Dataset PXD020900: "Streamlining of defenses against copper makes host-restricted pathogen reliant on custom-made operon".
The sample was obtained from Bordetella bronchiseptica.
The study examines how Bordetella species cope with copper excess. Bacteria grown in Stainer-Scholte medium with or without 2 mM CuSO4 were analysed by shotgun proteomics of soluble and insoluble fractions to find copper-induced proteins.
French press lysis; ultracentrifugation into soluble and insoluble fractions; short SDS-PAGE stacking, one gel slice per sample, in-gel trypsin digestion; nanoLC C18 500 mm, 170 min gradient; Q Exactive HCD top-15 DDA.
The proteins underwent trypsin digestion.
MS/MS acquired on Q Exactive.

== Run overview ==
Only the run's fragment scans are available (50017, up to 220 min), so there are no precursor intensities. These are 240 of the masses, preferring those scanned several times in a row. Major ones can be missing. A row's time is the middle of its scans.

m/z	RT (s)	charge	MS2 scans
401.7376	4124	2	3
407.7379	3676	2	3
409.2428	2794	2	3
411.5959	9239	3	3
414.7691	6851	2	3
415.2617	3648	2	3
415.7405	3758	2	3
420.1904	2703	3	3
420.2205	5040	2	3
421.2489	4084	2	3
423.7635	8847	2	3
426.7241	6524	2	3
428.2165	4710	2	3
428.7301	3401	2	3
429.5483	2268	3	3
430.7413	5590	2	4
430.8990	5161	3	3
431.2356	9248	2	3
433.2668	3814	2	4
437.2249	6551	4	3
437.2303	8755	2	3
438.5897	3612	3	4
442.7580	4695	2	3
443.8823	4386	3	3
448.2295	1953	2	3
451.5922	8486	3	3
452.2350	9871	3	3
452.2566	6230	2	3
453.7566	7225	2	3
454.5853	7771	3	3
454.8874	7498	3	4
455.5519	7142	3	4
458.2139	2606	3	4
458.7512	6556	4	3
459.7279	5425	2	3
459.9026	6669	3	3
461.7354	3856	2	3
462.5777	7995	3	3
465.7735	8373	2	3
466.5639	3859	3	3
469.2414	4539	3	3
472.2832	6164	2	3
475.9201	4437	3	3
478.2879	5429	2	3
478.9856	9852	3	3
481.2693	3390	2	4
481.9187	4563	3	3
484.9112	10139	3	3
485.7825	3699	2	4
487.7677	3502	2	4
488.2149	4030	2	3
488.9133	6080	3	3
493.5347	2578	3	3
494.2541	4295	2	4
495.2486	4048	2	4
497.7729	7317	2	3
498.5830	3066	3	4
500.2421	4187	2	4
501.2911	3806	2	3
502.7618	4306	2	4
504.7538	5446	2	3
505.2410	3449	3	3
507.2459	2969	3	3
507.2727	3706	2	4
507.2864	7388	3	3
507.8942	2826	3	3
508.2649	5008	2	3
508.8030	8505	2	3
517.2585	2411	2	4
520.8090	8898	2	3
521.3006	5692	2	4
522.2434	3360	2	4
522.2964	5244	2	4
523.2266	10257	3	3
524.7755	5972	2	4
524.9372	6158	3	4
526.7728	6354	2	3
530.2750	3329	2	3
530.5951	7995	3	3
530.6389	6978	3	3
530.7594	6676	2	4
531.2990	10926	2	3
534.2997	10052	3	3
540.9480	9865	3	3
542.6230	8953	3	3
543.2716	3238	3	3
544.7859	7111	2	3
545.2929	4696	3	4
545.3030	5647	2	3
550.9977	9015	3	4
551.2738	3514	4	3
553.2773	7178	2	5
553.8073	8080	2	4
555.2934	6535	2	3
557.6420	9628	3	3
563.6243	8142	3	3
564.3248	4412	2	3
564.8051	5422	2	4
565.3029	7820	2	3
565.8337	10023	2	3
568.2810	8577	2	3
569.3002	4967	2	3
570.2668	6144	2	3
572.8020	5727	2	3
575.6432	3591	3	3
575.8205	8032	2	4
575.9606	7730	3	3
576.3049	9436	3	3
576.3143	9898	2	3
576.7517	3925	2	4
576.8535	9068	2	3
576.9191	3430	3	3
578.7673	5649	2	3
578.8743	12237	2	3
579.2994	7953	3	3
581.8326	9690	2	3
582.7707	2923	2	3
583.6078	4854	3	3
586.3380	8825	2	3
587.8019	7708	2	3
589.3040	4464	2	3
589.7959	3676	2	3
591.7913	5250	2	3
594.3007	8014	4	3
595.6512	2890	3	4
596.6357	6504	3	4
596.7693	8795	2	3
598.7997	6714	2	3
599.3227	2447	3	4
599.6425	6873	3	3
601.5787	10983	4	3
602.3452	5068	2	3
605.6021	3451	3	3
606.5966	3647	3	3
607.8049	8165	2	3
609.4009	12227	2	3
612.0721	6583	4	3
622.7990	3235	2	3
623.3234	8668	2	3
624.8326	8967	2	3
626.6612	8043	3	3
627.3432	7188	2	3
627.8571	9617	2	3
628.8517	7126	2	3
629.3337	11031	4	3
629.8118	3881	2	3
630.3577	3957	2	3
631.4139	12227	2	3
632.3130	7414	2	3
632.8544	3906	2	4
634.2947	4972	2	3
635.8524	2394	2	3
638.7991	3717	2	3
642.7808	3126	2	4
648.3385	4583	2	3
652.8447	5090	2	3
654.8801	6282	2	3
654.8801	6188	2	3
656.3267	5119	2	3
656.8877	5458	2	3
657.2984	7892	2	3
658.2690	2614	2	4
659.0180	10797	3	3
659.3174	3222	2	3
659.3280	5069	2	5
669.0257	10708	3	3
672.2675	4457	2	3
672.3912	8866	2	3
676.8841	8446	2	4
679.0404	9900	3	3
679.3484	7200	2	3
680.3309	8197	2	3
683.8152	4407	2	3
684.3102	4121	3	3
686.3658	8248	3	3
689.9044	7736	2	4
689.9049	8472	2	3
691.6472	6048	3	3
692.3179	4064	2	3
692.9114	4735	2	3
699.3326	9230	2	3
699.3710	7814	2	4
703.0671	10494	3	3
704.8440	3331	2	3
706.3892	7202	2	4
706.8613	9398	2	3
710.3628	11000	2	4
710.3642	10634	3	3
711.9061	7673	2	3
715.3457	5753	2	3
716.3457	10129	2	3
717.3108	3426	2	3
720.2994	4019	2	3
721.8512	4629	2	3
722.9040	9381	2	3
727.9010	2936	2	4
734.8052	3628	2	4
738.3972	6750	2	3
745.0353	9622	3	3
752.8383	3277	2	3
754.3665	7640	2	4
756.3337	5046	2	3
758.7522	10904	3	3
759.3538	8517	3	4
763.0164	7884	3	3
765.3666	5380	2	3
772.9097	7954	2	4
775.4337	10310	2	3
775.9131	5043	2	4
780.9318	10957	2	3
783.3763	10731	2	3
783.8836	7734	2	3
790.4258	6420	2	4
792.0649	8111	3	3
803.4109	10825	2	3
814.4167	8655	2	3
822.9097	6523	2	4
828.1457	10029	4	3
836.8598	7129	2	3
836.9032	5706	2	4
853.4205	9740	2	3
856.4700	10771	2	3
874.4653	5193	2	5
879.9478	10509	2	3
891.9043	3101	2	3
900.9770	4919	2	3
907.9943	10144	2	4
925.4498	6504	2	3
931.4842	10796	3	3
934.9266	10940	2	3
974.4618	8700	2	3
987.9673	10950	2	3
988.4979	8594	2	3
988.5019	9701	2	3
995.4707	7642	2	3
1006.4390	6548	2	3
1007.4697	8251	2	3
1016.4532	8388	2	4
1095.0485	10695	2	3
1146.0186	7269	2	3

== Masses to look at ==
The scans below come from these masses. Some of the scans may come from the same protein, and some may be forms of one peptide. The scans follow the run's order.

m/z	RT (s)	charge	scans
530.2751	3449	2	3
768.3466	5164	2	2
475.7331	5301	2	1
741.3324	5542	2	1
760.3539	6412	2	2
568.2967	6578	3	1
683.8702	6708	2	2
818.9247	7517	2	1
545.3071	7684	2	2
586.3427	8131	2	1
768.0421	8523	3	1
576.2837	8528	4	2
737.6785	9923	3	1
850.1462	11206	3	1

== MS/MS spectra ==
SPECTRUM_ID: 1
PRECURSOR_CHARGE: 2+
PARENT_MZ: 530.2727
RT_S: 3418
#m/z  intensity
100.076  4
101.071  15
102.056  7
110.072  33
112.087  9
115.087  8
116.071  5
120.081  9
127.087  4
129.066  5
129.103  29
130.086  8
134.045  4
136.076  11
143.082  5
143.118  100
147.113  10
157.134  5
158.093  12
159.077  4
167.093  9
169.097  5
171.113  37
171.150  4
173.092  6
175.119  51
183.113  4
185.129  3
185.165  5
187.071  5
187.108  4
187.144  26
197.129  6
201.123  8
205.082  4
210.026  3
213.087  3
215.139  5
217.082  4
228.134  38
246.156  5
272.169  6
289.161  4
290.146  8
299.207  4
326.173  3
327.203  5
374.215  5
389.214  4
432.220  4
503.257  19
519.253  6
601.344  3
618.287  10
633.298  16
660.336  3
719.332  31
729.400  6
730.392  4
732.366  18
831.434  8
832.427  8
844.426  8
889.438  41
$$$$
First choice: AVGLTDEQAR (firm, 99%)
From: Pyrroline-5-carboxylate reductase (proC_2, A0ABR4RKK5)
Fragment ions: 101.071: immonium Q | 102.056: immonium E | 112.087: immonium R-NH3 | 143.118: a2 | 158.093: y1-NH3 | 171.113: b2 | 175.119: y1 | 187.144: int(LT-CO) | 197.129: int(LT-H2O) | 215.139: int(LT) | 217.082: int(TD) | 228.134: b3 | 246.156: y2 | 374.215: y3 | 503.257: y4 | 618.287: y5 | 719.332: y6 | 889.438: y8
Likely interfering peptide: GGIVVNSAGER/2 at m/z 529.78, with 327.203: b4 | 432.220: y4 | 519.253: y5 | 633.298: y6 | 732.366: y7 | 831.434: y8

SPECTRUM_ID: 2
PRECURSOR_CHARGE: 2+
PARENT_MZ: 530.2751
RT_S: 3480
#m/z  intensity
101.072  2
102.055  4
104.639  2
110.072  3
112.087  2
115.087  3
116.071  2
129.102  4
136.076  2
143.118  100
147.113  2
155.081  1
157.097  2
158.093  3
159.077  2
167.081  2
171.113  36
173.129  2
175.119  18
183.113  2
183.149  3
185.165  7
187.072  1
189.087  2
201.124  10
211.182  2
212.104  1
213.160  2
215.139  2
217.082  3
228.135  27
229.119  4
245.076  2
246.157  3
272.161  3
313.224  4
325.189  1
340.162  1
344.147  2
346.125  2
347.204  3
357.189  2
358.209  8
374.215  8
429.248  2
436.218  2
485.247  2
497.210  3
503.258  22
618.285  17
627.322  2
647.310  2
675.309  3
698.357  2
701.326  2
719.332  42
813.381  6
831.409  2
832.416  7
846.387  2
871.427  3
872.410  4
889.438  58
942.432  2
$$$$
Same precursor as scan 1. The peaks in common include scan 1's b3, y1, y2, y3, y4, y5, y6 and y8.
First choice: AVGLTDEQAR (firm, 99%)
From: Pyrroline-5-carboxylate reductase (proC_2, A0ABR4RKK5)
Fragment ions: 101.072: immonium Q | 102.055: immonium E | 112.087: immonium R-NH3 | 129.102: int(VG-CO) | 143.118: a2 | 157.097: int(VG) | 158.093: y1-NH3 | 171.113: b2 | 175.119: y1 | 189.087: int(TD-CO) | 215.139: int(LT) | 217.082: int(TD) | 228.135: b3 | 245.076: int(DE) | 246.157: y2 | 272.161: int(GLT) | 346.125: int(TDE) | 357.189: y3-NH3 | 374.215: y3 | 436.218: y8-H2O 2+ | 485.247: y4-H2O | 503.258: y4 | 618.285: y5 | 701.326: y6-H2O | 719.332: y6 | 832.416: y7 | 871.427: y8-H2O | 872.410: y8-NH3 | 889.438: y8

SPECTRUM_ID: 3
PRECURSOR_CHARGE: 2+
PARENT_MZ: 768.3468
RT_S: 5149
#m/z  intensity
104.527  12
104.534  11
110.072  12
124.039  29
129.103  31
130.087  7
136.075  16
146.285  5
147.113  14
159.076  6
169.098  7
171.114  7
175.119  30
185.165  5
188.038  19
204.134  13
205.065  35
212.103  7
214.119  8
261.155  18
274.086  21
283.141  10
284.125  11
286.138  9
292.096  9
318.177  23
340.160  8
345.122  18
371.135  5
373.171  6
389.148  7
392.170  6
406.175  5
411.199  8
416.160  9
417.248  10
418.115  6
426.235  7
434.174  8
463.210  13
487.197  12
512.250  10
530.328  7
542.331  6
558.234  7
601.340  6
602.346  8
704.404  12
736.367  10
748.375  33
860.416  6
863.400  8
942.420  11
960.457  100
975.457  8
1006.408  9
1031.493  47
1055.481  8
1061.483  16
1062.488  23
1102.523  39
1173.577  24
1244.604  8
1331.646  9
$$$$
First choice: GM[Oxidation]SAAAAPDATLAGC[Carbamidomethyl]R (firm, 99%)
From: Pyrroline-5-carboxylate reductase (proC_2, A0ABR4RKK5)
Fragment ions: 159.076: int(SA) | 169.098: int(AP) | 175.119: y1 | 205.065: b2 | 214.119: int(AAA) | 274.086: b3-H2O | 284.125: int(APD) | 292.096: b3 | 345.122: b4-H2O | 392.170: y3 | 406.175: a5 | 416.160: b5-H2O | 434.174: b5 | 463.210: y4 | 487.197: b6-H2O | 512.250: b7-CH4SO | 558.234: b7-H2O | 748.375: y7 | 863.400: y8 | 960.457: y9 | 1031.493: y10 | 1055.481: b12-H2O | 1102.523: y11 | 1173.577: y12 | 1244.604: y13 | 1331.646: y14
Likely interfering peptide: LGDSVSDEEGVQAAR/2 at m/z 766.86, with 171.114: b2 | 286.138: b3 | 373.171: b4 | 601.340: y6 | 1061.483: y10

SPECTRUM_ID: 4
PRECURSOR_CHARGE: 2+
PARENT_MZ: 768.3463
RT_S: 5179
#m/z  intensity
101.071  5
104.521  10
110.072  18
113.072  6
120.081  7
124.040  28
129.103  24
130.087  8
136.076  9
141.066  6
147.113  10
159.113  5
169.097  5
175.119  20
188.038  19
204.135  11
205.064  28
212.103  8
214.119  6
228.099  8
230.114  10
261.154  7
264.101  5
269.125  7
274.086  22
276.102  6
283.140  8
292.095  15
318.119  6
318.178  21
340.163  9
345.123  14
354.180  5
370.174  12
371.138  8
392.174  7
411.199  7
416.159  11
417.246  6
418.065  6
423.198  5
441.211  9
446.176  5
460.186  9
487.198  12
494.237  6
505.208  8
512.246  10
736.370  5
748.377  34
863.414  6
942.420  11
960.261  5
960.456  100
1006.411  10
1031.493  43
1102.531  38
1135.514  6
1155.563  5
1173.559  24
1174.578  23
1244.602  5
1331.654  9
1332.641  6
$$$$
Same precursor as scan 3. Shared peaks include scan 3's y1, y3, y7, y9, y10, y11, y12 and y13.
First choice: GM[Oxidation]SAAAAPDATLAGC[Carbamidomethyl]R (good, 90%)
From: Pyrroline-5-carboxylate reductase (proC_2, A0ABR4RKK5)
Fragment ions: 141.066: b2-CH4SO | 169.097: int(AP) | 175.119: y1 | 205.064: b2 | 212.103: int(SAA-H2O) | 214.119: int(AAA) | 228.099: b3-CH4SO | 230.114: int(SAA) | 264.101: a3 | 274.086: b3-H2O | 292.095: b3 | 318.119: y2-NH3 | 345.123: b4-H2O | 370.174: b5-CH4SO | 392.174: y3 | 416.159: b5-H2O | 423.198: y8-H2O 2+ | 441.211: b6-CH4SO | 446.176: y4-NH3 | 487.198: b6-H2O | 505.208: b6 | 512.246: b7-CH4SO | 748.377: y7 | 960.456: y9 | 1031.493: y10 | 1102.531: y11 | 1155.563: y12-H2O | 1173.559: y12 | 1244.602: y13

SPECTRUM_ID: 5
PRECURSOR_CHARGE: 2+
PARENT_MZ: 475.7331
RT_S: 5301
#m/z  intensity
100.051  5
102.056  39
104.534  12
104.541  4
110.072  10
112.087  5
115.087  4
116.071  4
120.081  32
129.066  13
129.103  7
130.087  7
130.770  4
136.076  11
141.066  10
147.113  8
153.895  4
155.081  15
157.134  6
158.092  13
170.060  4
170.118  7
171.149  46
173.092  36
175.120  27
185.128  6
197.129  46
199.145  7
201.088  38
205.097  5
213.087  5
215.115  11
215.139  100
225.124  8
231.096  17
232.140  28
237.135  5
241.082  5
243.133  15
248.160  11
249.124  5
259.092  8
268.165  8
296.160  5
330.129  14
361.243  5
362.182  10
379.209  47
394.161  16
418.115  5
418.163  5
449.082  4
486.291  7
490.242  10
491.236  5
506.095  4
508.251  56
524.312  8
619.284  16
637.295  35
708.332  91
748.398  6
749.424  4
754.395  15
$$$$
First choice: ELAEEFGR (firm, 99%)
From: Pyrroline-5-carboxylate reductase (proC_2, A0ABR4RKK5)
Fragment ions: 102.056: a1 | 112.087: immonium R-NH3 | 120.081: immonium F | 157.134: int(LA-CO) | 158.092: y1-NH3 | 173.092: int(AE-CO) | 175.120: y1 | 185.128: int(LA) | 201.088: int(AE) | 205.097: int(FG) | 215.115: y2-NH3 | 215.139: a2 | 225.124: b2-H2O | 231.096: int(EE-CO) | 232.140: y2 | 241.082: int(EE-H2O) | 243.133: b2 | 259.092: int(EE) | 296.160: b3-H2O | 330.129: int(AEE) | 362.182: y3-NH3 | 379.209: y3 | 490.242: y4-H2O | 508.251: y4 | 619.284: y5-H2O | 637.295: y5 | 708.332: y6

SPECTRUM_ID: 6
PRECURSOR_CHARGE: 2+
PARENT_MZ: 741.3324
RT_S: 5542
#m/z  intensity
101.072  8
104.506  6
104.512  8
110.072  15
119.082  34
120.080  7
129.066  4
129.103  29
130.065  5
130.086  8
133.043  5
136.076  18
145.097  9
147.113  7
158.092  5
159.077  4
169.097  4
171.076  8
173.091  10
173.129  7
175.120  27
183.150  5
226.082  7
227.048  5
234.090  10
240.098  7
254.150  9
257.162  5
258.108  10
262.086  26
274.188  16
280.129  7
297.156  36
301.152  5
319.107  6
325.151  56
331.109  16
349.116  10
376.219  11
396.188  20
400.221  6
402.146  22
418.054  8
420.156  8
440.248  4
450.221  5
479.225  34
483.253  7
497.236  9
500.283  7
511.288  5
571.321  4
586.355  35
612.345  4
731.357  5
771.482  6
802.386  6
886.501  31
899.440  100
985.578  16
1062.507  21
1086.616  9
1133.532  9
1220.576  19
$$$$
First choice: TC[Carbamidomethyl]SAYPAC[Carbamidomethyl]APEVR (firm, 99%)
From: Intracellular protease, PfpI family (L490_1202, A0ABR4R8Y8)
Fragment ions: 133.043: immonium C(cam) | 136.076: immonium Y | 158.092: y1-NH3 | 175.120: y1 | 234.090: a2 | 257.162: y2-NH3 | 262.086: b2 | 274.188: y2 | 319.107: int(C[Carbamidomethyl]SA) | 331.109: b3-H2O | 349.116: b3 | 402.146: b4-H2O | 420.156: b4 | 450.221: y8 2+ | 483.253: y4-NH3 | 500.283: y4 | 571.321: y5 | 731.357: y6 | 802.386: y7 | 899.440: y8 | 1062.507: y9 | 1133.532: y10 | 1220.576: y11

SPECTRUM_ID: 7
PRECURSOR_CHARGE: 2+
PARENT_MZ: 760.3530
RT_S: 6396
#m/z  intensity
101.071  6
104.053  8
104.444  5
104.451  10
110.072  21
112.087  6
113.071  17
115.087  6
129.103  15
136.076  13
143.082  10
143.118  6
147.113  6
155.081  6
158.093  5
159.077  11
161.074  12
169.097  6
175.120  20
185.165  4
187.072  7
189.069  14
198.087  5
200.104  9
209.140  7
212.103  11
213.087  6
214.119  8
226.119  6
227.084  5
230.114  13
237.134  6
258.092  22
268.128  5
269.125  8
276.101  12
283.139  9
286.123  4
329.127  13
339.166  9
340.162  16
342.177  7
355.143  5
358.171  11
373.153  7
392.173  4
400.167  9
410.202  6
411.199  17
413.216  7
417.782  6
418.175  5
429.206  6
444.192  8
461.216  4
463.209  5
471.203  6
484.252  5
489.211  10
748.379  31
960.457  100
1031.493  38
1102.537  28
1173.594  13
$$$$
Against scan 4, the neutral mass is about 15.99 Da lighter. The peaks in common include scan 4's y1, y3, y7, y9, y10 and y11. Moved by the same mass: scan 4's b3 to 276.101, b6 to 489.211.
First choice: GMSAAAAPDATLAGC[Carbamidomethyl]R (firm, 99%)
From: Pyrroline-5-carboxylate reductase (proC_2, A0ABR4RKK5)
Fragment ions: 104.053: immonium M | 112.087: immonium R-NH3 | 115.087: int(AA-CO) | 143.082: int(AA) | 158.093: y1-NH3 | 159.077: int(SA) | 161.074: a2 | 169.097: int(AP) | 175.120: y1 | 187.072: int(DA) | 189.069: b2 | 212.103: int(SAA-H2O) | 213.087: int(PD) | 214.119: int(AAA) | 230.114: int(SAA) | 258.092: b3-H2O | 276.101: b3 | 329.127: b4-H2O | 392.173: y3 | 400.167: b5-H2O | 418.175: b5 | 461.216: a6 | 463.209: y4 | 471.203: b6-H2O | 489.211: b6 | 748.379: y7 | 960.457: y9 | 1031.493: y10 | 1102.537: y11

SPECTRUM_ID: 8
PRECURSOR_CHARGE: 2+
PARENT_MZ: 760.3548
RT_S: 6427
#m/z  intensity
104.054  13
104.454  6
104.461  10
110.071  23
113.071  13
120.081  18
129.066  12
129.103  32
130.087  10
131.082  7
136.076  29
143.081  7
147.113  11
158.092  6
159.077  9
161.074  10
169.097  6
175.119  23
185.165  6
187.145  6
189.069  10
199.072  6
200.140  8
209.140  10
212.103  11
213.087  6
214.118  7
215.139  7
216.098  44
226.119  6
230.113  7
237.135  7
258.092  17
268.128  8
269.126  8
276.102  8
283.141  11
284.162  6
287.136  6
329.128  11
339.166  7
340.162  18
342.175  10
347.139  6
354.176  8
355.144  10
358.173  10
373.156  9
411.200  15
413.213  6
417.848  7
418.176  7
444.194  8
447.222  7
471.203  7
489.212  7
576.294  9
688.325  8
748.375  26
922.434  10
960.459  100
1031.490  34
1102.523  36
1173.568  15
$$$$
Same precursor as scan 7. Recurring here: scan 7's b3, b5, b6, y1, y7, y9, y10 and y11.
First choice: GMSAAAAPDATLAGC[Carbamidomethyl]R (firm, 99%)
From: Pyrroline-5-carboxylate reductase (proC_2, A0ABR4RKK5)
Fragment ions: 104.054: immonium M | 129.066: int(AG) | 131.082: int(SA-CO) | 143.081: int(AA) | 158.092: y1-NH3 | 159.077: int(SA) | 161.074: a2 | 169.097: int(AP) | 175.119: y1 | 187.145: int(TL-CO) | 189.069: b2 | 212.103: int(SAA-H2O) | 213.087: int(PD) | 214.118: int(AAA) | 215.139: int(TL) | 230.113: int(SAA) | 258.092: b3-H2O | 276.102: b3 | 329.128: b4-H2O | 347.139: b4 | 418.176: b5 | 471.203: b6-H2O | 489.212: b6 | 576.294: y5 | 748.375: y7 | 960.459: y9 | 1031.490: y10 | 1102.523: y11 | 1173.568: y12

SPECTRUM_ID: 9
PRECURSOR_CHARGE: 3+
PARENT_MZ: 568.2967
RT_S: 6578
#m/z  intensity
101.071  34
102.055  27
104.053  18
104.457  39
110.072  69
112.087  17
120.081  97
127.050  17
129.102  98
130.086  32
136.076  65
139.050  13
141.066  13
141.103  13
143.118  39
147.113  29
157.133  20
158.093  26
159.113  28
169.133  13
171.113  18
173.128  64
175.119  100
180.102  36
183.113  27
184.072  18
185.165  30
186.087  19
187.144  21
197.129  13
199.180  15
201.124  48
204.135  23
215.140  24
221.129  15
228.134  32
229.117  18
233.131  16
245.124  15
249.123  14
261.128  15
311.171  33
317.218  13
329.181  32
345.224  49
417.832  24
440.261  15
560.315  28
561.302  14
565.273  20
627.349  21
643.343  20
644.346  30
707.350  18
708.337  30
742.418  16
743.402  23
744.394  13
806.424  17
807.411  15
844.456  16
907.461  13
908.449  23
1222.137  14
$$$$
First choice: no confident match

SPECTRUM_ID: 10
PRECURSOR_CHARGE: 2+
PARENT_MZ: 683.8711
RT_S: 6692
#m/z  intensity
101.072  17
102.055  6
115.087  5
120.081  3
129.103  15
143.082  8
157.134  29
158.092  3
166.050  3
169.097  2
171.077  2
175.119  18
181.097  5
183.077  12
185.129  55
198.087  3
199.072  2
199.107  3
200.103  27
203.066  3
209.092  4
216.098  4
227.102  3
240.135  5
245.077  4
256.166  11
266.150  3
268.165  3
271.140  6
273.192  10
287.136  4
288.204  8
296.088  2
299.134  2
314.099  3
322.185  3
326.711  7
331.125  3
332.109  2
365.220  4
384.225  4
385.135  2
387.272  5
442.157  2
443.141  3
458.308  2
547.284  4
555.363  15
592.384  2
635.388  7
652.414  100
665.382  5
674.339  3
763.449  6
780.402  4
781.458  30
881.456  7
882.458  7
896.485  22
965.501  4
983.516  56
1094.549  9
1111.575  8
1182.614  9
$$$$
First choice: LAAQSDEPPAVLR (firm, 99%)
From: Pyrroline-5-carboxylate reductase (proC_2, A0ABR4RKK5)
Fragment ions: 101.072: immonium Q | 102.055: immonium E | 115.087: int(AA-CO) | 143.082: int(AA) | 157.134: a2 | 158.092: y1-NH3 | 169.097: int(PA) | 175.119: y1 | 185.129: b2 | 198.087: int(QS-H2O) | 199.107: int(EP-CO) | 200.103: int(AQ) | 203.066: int(SD) | 209.092: int(EP-H2O) | 216.098: int(QS) | 227.102: int(EP) | 245.077: int(DE) | 256.166: b3 | 266.150: int(PPA) | 268.165: int(PAV) | 271.140: int(AAQ) | 287.136: int(AQS) | 288.204: y2 | 314.099: int(SDE-H2O) | 326.711: y6 2+ | 331.125: int(QSD) | 332.109: int(SDE) | 365.220: int(PPAV) | 384.225: b4 | 387.272: y3 | 458.308: y4 | 547.284: y10-H2O 2+ | 555.363: y5 | 635.388: y6-NH3 | 652.414: y6 | 763.449: y7-H2O | 781.458: y7 | 896.485: y8 | 965.501: y9-H2O | 983.516: y9 | 1094.549: y10-NH3 | 1111.575: y10 | 1182.614: y11

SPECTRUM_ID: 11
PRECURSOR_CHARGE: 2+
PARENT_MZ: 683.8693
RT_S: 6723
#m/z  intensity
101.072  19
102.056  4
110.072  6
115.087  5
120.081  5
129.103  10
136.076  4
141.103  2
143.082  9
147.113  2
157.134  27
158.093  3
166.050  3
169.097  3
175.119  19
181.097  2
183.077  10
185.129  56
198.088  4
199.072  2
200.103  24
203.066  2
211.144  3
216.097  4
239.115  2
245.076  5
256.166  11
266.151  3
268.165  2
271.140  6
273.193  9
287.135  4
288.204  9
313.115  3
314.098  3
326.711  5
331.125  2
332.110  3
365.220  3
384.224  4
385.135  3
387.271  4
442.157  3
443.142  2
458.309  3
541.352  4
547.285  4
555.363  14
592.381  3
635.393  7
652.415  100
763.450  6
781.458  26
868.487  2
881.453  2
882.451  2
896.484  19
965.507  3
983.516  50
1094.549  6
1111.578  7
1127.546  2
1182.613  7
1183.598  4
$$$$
Same precursor as scan 10. The peaks in common include scan 10's y5, y6, y6 2+, y7, y8, y9, y10 and y11.
First choice: LAAQSDEPPAVLR (firm, 99%)
From: Pyrroline-5-carboxylate reductase (proC_2, A0ABR4RKK5)
Fragment ions: 101.072: immonium Q | 102.056: immonium E | 115.087: int(AA-CO) | 141.103: int(PA-CO) | 143.082: int(AA) | 157.134: a2 | 158.093: y1-NH3 | 169.097: int(PA) | 175.119: y1 | 185.129: b2 | 198.088: int(QS-H2O) | 200.103: int(AQ) | 203.066: int(SD) | 216.097: int(QS) | 245.076: int(DE) | 256.166: b3 | 266.151: int(PPA) | 268.165: int(PAV) | 271.140: int(AAQ) | 287.135: int(AQS) | 288.204: y2 | 313.115: int(QSD-H2O) | 314.098: int(SDE-H2O) | 326.711: y6 2+ | 331.125: int(QSD) | 332.110: int(SDE) | 365.220: int(PPAV) | 384.224: b4 | 387.271: y3 | 458.309: y4 | 547.285: y10-H2O 2+ | 555.363: y5 | 635.393: y6-NH3 | 652.415: y6 | 763.450: y7-H2O | 781.458: y7 | 896.484: y8 | 965.507: y9-H2O | 983.516: y9 | 1094.549: y10-NH3 | 1111.578: y10 | 1182.613: y11

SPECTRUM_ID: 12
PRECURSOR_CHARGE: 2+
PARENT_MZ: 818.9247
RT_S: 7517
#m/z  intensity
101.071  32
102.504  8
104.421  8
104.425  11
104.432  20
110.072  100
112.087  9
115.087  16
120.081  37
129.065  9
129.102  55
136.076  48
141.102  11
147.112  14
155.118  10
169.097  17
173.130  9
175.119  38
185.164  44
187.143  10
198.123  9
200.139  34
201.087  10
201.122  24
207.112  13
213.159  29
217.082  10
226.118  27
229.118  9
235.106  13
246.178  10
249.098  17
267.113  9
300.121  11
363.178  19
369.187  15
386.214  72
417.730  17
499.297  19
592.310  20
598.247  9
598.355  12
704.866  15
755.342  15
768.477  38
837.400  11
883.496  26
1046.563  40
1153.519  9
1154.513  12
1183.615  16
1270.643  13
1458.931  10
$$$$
First choice: VEPQHYDGLVIPGGR (firm, 99%)
From: Intracellular protease, PfpI family (L490_1202, A0ABR4R8Y8)
Fragment ions: 101.071: immonium Q | 110.072: immonium H | 112.087: immonium R-NH3 | 136.076: immonium Y | 175.119: y1 | 185.164: int(LV-CO) | 198.123: int(PQ-CO) | 201.122: a2 | 213.159: int(LV) | 226.118: int(PQ) | 229.118: b2 | 363.178: int(PQH) | 369.187: y4-NH3 | 386.214: y4 | 499.297: y5 | 592.310: y11 2+ | 704.866: y13 2+ | 768.477: y8 | 883.496: y9 | 1046.563: y10 | 1183.615: y11

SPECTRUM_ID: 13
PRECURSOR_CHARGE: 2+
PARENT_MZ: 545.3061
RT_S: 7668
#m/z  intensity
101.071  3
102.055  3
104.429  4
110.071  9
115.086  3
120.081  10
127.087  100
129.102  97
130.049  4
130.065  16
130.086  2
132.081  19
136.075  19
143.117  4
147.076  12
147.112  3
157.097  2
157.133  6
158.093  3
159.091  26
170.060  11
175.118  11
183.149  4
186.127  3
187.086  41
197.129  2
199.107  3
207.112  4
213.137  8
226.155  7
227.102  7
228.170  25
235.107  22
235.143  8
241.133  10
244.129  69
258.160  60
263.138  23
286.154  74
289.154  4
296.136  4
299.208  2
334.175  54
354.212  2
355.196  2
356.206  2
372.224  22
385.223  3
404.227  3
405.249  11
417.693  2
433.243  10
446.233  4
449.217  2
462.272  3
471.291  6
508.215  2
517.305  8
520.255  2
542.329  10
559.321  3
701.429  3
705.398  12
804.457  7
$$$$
First choice: VWVYAVKPQ (firm, 99%)
From: Pyrroline-5-carboxylate reductase (proC_2, A0ABR4RKK5)
Fragment ions: 101.071: immonium Q | 130.049: y1-NH3 | 136.075: immonium Y | 147.076: y1 | 159.091: immonium W | 227.102: y2-NH3 | 244.129: y2 | 258.160: a2 | 286.154: b2 | 299.208: int(AVK) | 334.175: int(VYA) | 354.212: y3-H2O | 355.196: y3-NH3 | 372.224: y3 | 385.223: b3 | 433.243: int(VYAV) | 449.217: int(WVY) | 462.272: int(YAVK) | 471.291: y4 | 520.255: int(WVYA) | 542.329: y5 | 705.398: y6 | 804.457: y7

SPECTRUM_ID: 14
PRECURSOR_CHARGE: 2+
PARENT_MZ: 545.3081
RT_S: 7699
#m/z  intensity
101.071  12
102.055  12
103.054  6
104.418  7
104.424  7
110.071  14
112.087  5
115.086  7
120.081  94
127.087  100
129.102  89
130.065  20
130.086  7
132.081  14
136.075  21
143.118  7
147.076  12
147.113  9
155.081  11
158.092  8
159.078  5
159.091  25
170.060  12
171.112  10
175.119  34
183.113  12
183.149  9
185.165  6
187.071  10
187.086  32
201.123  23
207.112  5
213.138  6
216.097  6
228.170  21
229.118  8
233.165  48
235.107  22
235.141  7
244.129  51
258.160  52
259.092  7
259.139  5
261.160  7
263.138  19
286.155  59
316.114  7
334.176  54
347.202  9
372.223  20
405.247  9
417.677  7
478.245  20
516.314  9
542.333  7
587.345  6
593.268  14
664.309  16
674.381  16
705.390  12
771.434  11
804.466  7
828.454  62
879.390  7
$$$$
The same precursor as scan 13. Shared peaks include that scan's b2, y1, y2, y3, y5, y6 and y7.
First choice: VWVYAVKPQ (firm, 98%)
From: Pyrroline-5-carboxylate reductase (proC_2, A0ABR4RKK5)
Fragment ions: 101.071: immonium Q | 136.075: immonium Y | 147.076: y1 | 159.091: immonium W | 244.129: y2 | 258.160: a2 | 286.155: b2 | 334.176: int(VYA) | 372.223: y3 | 542.333: y5 | 705.390: y6 | 804.466: y7

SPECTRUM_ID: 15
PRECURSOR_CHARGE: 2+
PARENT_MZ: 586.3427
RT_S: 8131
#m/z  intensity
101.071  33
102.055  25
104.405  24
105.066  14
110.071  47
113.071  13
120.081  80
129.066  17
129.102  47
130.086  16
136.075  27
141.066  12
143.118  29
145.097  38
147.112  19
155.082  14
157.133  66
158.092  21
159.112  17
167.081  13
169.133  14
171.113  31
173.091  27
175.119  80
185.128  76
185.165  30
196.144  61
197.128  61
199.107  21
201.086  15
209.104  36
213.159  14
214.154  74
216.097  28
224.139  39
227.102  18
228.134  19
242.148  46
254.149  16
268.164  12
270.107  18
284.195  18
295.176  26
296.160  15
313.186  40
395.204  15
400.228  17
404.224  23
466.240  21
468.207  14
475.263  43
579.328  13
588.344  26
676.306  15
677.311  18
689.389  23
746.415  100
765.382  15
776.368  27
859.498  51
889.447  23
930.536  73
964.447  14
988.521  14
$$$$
First choice: QLALGTLAGATR (firm, 99%)
From: Pyrroline-5-carboxylate reductase (proC_2, A0ABR4RKK5)
Fragment ions: 101.071: a1 | 158.092: y1-NH3 | 175.119: y1 | 214.154: a2 | 224.139: b2-H2O | 242.148: b2 | 295.176: b3-H2O | 296.160: b3-NH3 | 313.186: b3 | 404.224: y4 | 475.263: y5 | 588.344: y6 | 689.389: y7 | 746.415: y8 | 859.498: y9 | 930.536: y10
Likely interfering peptide: LAVIEEELEK/2 at m/z 586.82, with 147.112: y1 | 185.128: b2 | 284.195: b3 | 776.368: y6 | 889.447: y7 | 988.521: y8

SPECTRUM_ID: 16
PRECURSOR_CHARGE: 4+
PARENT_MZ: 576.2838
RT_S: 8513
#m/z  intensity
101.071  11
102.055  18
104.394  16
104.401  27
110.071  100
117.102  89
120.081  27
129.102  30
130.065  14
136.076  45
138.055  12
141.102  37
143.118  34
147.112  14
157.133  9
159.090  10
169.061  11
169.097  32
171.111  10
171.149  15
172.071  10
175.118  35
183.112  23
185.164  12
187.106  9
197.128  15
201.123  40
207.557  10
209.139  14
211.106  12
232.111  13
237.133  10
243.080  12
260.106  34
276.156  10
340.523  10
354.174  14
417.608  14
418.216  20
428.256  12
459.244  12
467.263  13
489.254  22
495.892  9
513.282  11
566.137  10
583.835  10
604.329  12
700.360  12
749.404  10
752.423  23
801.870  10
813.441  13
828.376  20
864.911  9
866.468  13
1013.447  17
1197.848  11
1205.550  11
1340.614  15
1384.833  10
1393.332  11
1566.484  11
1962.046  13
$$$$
First choice: VC[Carbamidomethyl]PAANIHVVDINADSHAGWR (good, 90%)
From: Pyrroline-5-carboxylate reductase (proC_2, A0ABR4RKK5)
Fragment ions: 110.071: immonium H | 159.090: immonium W | 175.118: y1 | 232.111: a2 | 260.106: b2 | 354.174: int(PAAN) | 418.216: y3 | 489.254: y4 | 828.376: y7 | 1013.447: y9 | 1340.614: y12

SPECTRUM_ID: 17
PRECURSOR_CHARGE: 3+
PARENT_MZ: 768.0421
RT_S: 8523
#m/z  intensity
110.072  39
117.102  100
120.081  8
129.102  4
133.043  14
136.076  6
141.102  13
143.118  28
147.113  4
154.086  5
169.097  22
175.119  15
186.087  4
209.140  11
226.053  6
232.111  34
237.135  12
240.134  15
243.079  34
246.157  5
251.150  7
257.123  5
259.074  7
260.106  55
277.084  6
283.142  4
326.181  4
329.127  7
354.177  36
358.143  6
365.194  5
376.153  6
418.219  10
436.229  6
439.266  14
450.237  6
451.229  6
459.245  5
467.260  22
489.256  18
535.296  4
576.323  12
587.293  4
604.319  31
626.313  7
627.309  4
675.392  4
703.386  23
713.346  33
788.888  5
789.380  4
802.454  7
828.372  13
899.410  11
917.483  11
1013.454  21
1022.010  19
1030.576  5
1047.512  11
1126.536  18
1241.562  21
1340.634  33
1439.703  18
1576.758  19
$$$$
The same neutral mass as scan 16, at another charge and at about the same time. Recurring here: that scan's b2, y1, y3, y4, y7, y9 and y12.
First choice: VC[Carbamidomethyl]PAANIHVVDINADSHAGWR (firm, 99%)
From: Pyrroline-5-carboxylate reductase (proC_2, A0ABR4RKK5)
Fragment ions: 110.072: immonium H | 133.043: immonium C(cam) | 141.102: int(PA-CO) | 169.097: int(PA) | 175.119: y1 | 186.087: int(AN) | 209.140: int(HV-CO) | 232.111: a2 | 237.135: int(HV) | 240.134: int(PAA) | 251.150: int(IH) | 257.123: int(AAN) | 260.106: b2 | 329.127: int(C[Carbamidomethyl]PA) | 354.177: int(PAAN) | 365.194: int(NIH) | 418.219: y3 | 436.229: int(ANIH) | 451.229: int(HVVD) | 467.260: int(PAANI) | 489.256: y4 | 604.319: int(PAANIH) | 626.313: y5 | 713.346: y6 | 788.888: y14 2+ | 828.372: y7 | 899.410: y8 | 1013.454: y9 | 1022.010: y19 2+ | 1126.536: y10 | 1241.562: y11 | 1340.634: y12 | 1439.703: y13 | 1576.758: y14

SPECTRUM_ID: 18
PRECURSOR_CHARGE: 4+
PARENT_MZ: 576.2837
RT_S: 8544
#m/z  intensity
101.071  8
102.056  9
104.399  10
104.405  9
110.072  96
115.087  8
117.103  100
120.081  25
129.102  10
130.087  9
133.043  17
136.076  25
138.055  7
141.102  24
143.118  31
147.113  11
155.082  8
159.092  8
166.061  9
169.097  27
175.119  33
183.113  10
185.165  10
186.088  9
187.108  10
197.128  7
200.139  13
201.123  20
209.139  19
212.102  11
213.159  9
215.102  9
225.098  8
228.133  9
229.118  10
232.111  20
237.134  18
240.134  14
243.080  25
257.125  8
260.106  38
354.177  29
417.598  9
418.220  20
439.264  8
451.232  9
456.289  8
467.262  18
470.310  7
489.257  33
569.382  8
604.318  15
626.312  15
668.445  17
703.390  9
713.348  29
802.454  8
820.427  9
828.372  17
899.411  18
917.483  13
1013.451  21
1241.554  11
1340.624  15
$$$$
The same precursor as scan 16. Shared peaks include that scan's b2, y1, y3, y4, y7, y9 and y12.
First choice: VC[Carbamidomethyl]PAANIHVVDINADSHAGWR (firm, 99%)
From: Pyrroline-5-carboxylate reductase (proC_2, A0ABR4RKK5)
Fragment ions: 110.072: immonium H | 133.043: immonium C(cam) | 159.092: immonium W | 175.119: y1 | 232.111: a2 | 240.134: int(PAA) | 257.125: int(AAN) | 260.106: b2 | 354.177: int(PAAN) | 418.220: y3 | 451.232: int(HVVD) | 467.262: int(PAANI) | 489.257: y4 | 604.318: int(PAANIH) | 626.312: y5 | 713.348: y6 | 828.372: y7 | 899.411: y8 | 1013.451: y9 | 1241.554: y11 | 1340.624: y12

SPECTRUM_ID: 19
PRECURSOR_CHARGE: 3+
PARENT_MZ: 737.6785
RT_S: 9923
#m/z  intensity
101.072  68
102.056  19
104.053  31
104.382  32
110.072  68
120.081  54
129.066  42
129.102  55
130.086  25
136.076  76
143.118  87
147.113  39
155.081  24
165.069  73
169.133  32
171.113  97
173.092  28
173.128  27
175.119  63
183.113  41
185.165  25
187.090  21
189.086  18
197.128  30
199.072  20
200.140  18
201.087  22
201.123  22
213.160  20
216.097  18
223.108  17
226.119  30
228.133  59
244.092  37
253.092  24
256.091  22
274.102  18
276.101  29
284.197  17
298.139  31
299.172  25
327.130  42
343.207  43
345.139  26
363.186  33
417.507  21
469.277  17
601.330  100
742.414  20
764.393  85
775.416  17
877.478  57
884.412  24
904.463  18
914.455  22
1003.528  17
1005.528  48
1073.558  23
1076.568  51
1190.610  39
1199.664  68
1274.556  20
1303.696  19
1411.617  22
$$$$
First choice: AGDTVATAIHDFEGAQTYSEK (good, 90%)
From: Intracellular protease, PfpI family (L490_1202, A0ABR4R8Y8)
Fragment ions: 101.072: a2 | 102.056: immonium E | 110.072: immonium H | 120.081: immonium F | 129.066: b2 | 129.102: y1-H2O | 130.086: y1-NH3 | 136.076: immonium Y | 147.113: y1 | 173.092: y3-H2O 2+ | 216.097: a3 | 244.092: b3 | 256.091: int(GDT-H2O) | 274.102: int(GDT) | 327.130: b4-H2O | 345.139: b4 | 363.186: y3 | 884.412: y16 2+ | 1274.556: y11 | 1411.617: y12
Likely interfering peptide: AVLNAQLYPSLER/2 at m/z 737.41, with 171.113: b2 | 175.119: y1 | 284.197: b3 | 469.277: b5 | 601.330: y5 | 764.393: y6 | 877.478: y7 | 1076.568: y9 | 1190.610: y10 | 1303.696: y11

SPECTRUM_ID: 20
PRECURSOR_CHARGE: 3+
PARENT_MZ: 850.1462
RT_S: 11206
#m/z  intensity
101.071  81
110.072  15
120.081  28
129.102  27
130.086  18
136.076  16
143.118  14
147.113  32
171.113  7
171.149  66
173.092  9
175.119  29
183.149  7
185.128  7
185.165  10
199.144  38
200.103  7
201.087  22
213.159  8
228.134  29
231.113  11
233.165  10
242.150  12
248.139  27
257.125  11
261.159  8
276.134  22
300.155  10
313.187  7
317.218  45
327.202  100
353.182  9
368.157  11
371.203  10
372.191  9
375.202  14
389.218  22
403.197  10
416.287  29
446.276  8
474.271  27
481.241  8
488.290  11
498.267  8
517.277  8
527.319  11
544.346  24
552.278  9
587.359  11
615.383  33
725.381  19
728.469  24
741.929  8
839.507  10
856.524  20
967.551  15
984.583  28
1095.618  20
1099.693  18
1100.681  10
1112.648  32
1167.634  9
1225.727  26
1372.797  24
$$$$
First choice: EAVAGTRPWLRPDTLIVSVAAGIR (tentative, 45%) / something else (tentative, 55%)
From: Pyrroline-5-carboxylate reductase (proC_2, A0ABR4RKK5), if the peptide is right
Fragment ions: 173.092: a2 | 175.119: y1 | 201.087: b2 | 300.155: b3 | 353.182: b4-H2O | 725.381: b13 2+ | 1099.693: y11
Likely interfering peptide: VVQFLQQQLAQVGIK/2 at m/z 850.00, with 147.113: y1 | 199.144: b2 | 317.218: y3 | 327.202: b3 | 416.287: y4 | 474.271: b4 | 544.346: y5 | 587.359: b5 | 615.383: y6 | 728.469: y7 | 856.524: y8 | 984.583: y9 | 1112.648: y10 | 1225.727: y11 | 1372.797: y12

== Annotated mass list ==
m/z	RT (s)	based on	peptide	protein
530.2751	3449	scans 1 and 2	AVGLTDEQAR	Pyrroline-5-carboxylate reductase (A0ABR4RKK5)
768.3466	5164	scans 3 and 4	GM[Oxidation]SAAAAPDATLAGC[Carbamidomethyl]R	Pyrroline-5-carboxylate reductase (A0ABR4RKK5)
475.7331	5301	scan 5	ELAEEFGR	Pyrroline-5-carboxylate reductase (A0ABR4RKK5)
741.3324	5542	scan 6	TC[Carbamidomethyl]SAYPAC[Carbamidomethyl]APEVR	Intracellular protease, PfpI family (A0ABR4R8Y8)
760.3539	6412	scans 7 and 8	GMSAAAAPDATLAGC[Carbamidomethyl]R	Pyrroline-5-carboxylate reductase (A0ABR4RKK5)
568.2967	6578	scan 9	unknown	-
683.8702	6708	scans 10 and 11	LAAQSDEPPAVLR	Pyrroline-5-carboxylate reductase (A0ABR4RKK5)
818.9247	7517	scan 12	VEPQHYDGLVIPGGR	Intracellular protease, PfpI family (A0ABR4R8Y8)
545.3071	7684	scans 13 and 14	VWVYAVKPQ	Pyrroline-5-carboxylate reductase (A0ABR4RKK5)
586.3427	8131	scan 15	QLALGTLAGATR	Pyrroline-5-carboxylate reductase (A0ABR4RKK5)
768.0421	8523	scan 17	VC[Carbamidomethyl]PAANIHVVDINADSHAGWR	Pyrroline-5-carboxylate reductase (A0ABR4RKK5)
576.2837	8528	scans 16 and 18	VC[Carbamidomethyl]PAANIHVVDINADSHAGWR	Pyrroline-5-carboxylate reductase (A0ABR4RKK5)
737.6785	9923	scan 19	AGDTVATAIHDFEGAQTYSEK	Intracellular protease, PfpI family (A0ABR4R8Y8)
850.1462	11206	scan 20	EAVAGTRPWLRPDTLIVSVAAGIR (only a guess)	Pyrroline-5-carboxylate reductase (A0ABR4RKK5), if the peptide is right

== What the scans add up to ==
- Scans 1, 2, 3, 4, 5, 7, 8, 10, 11, 13, 14, 15, 16, 17 and 18: 7 peptides of Pyrroline-5-carboxylate reductase (proC_2, A0ABR4RKK5). These scans cover residues 27-47, 50-74, 197-231 and 270-277 of its 277 residues. Scan 20 may belong here too.
- Scans 6, 12 and 19: 3 peptides of Intracellular protease, PfpI family (L490_1202, A0ABR4R8Y8). These scans cover residues 41-61, 75-89 and 134-146 of its 192 residues.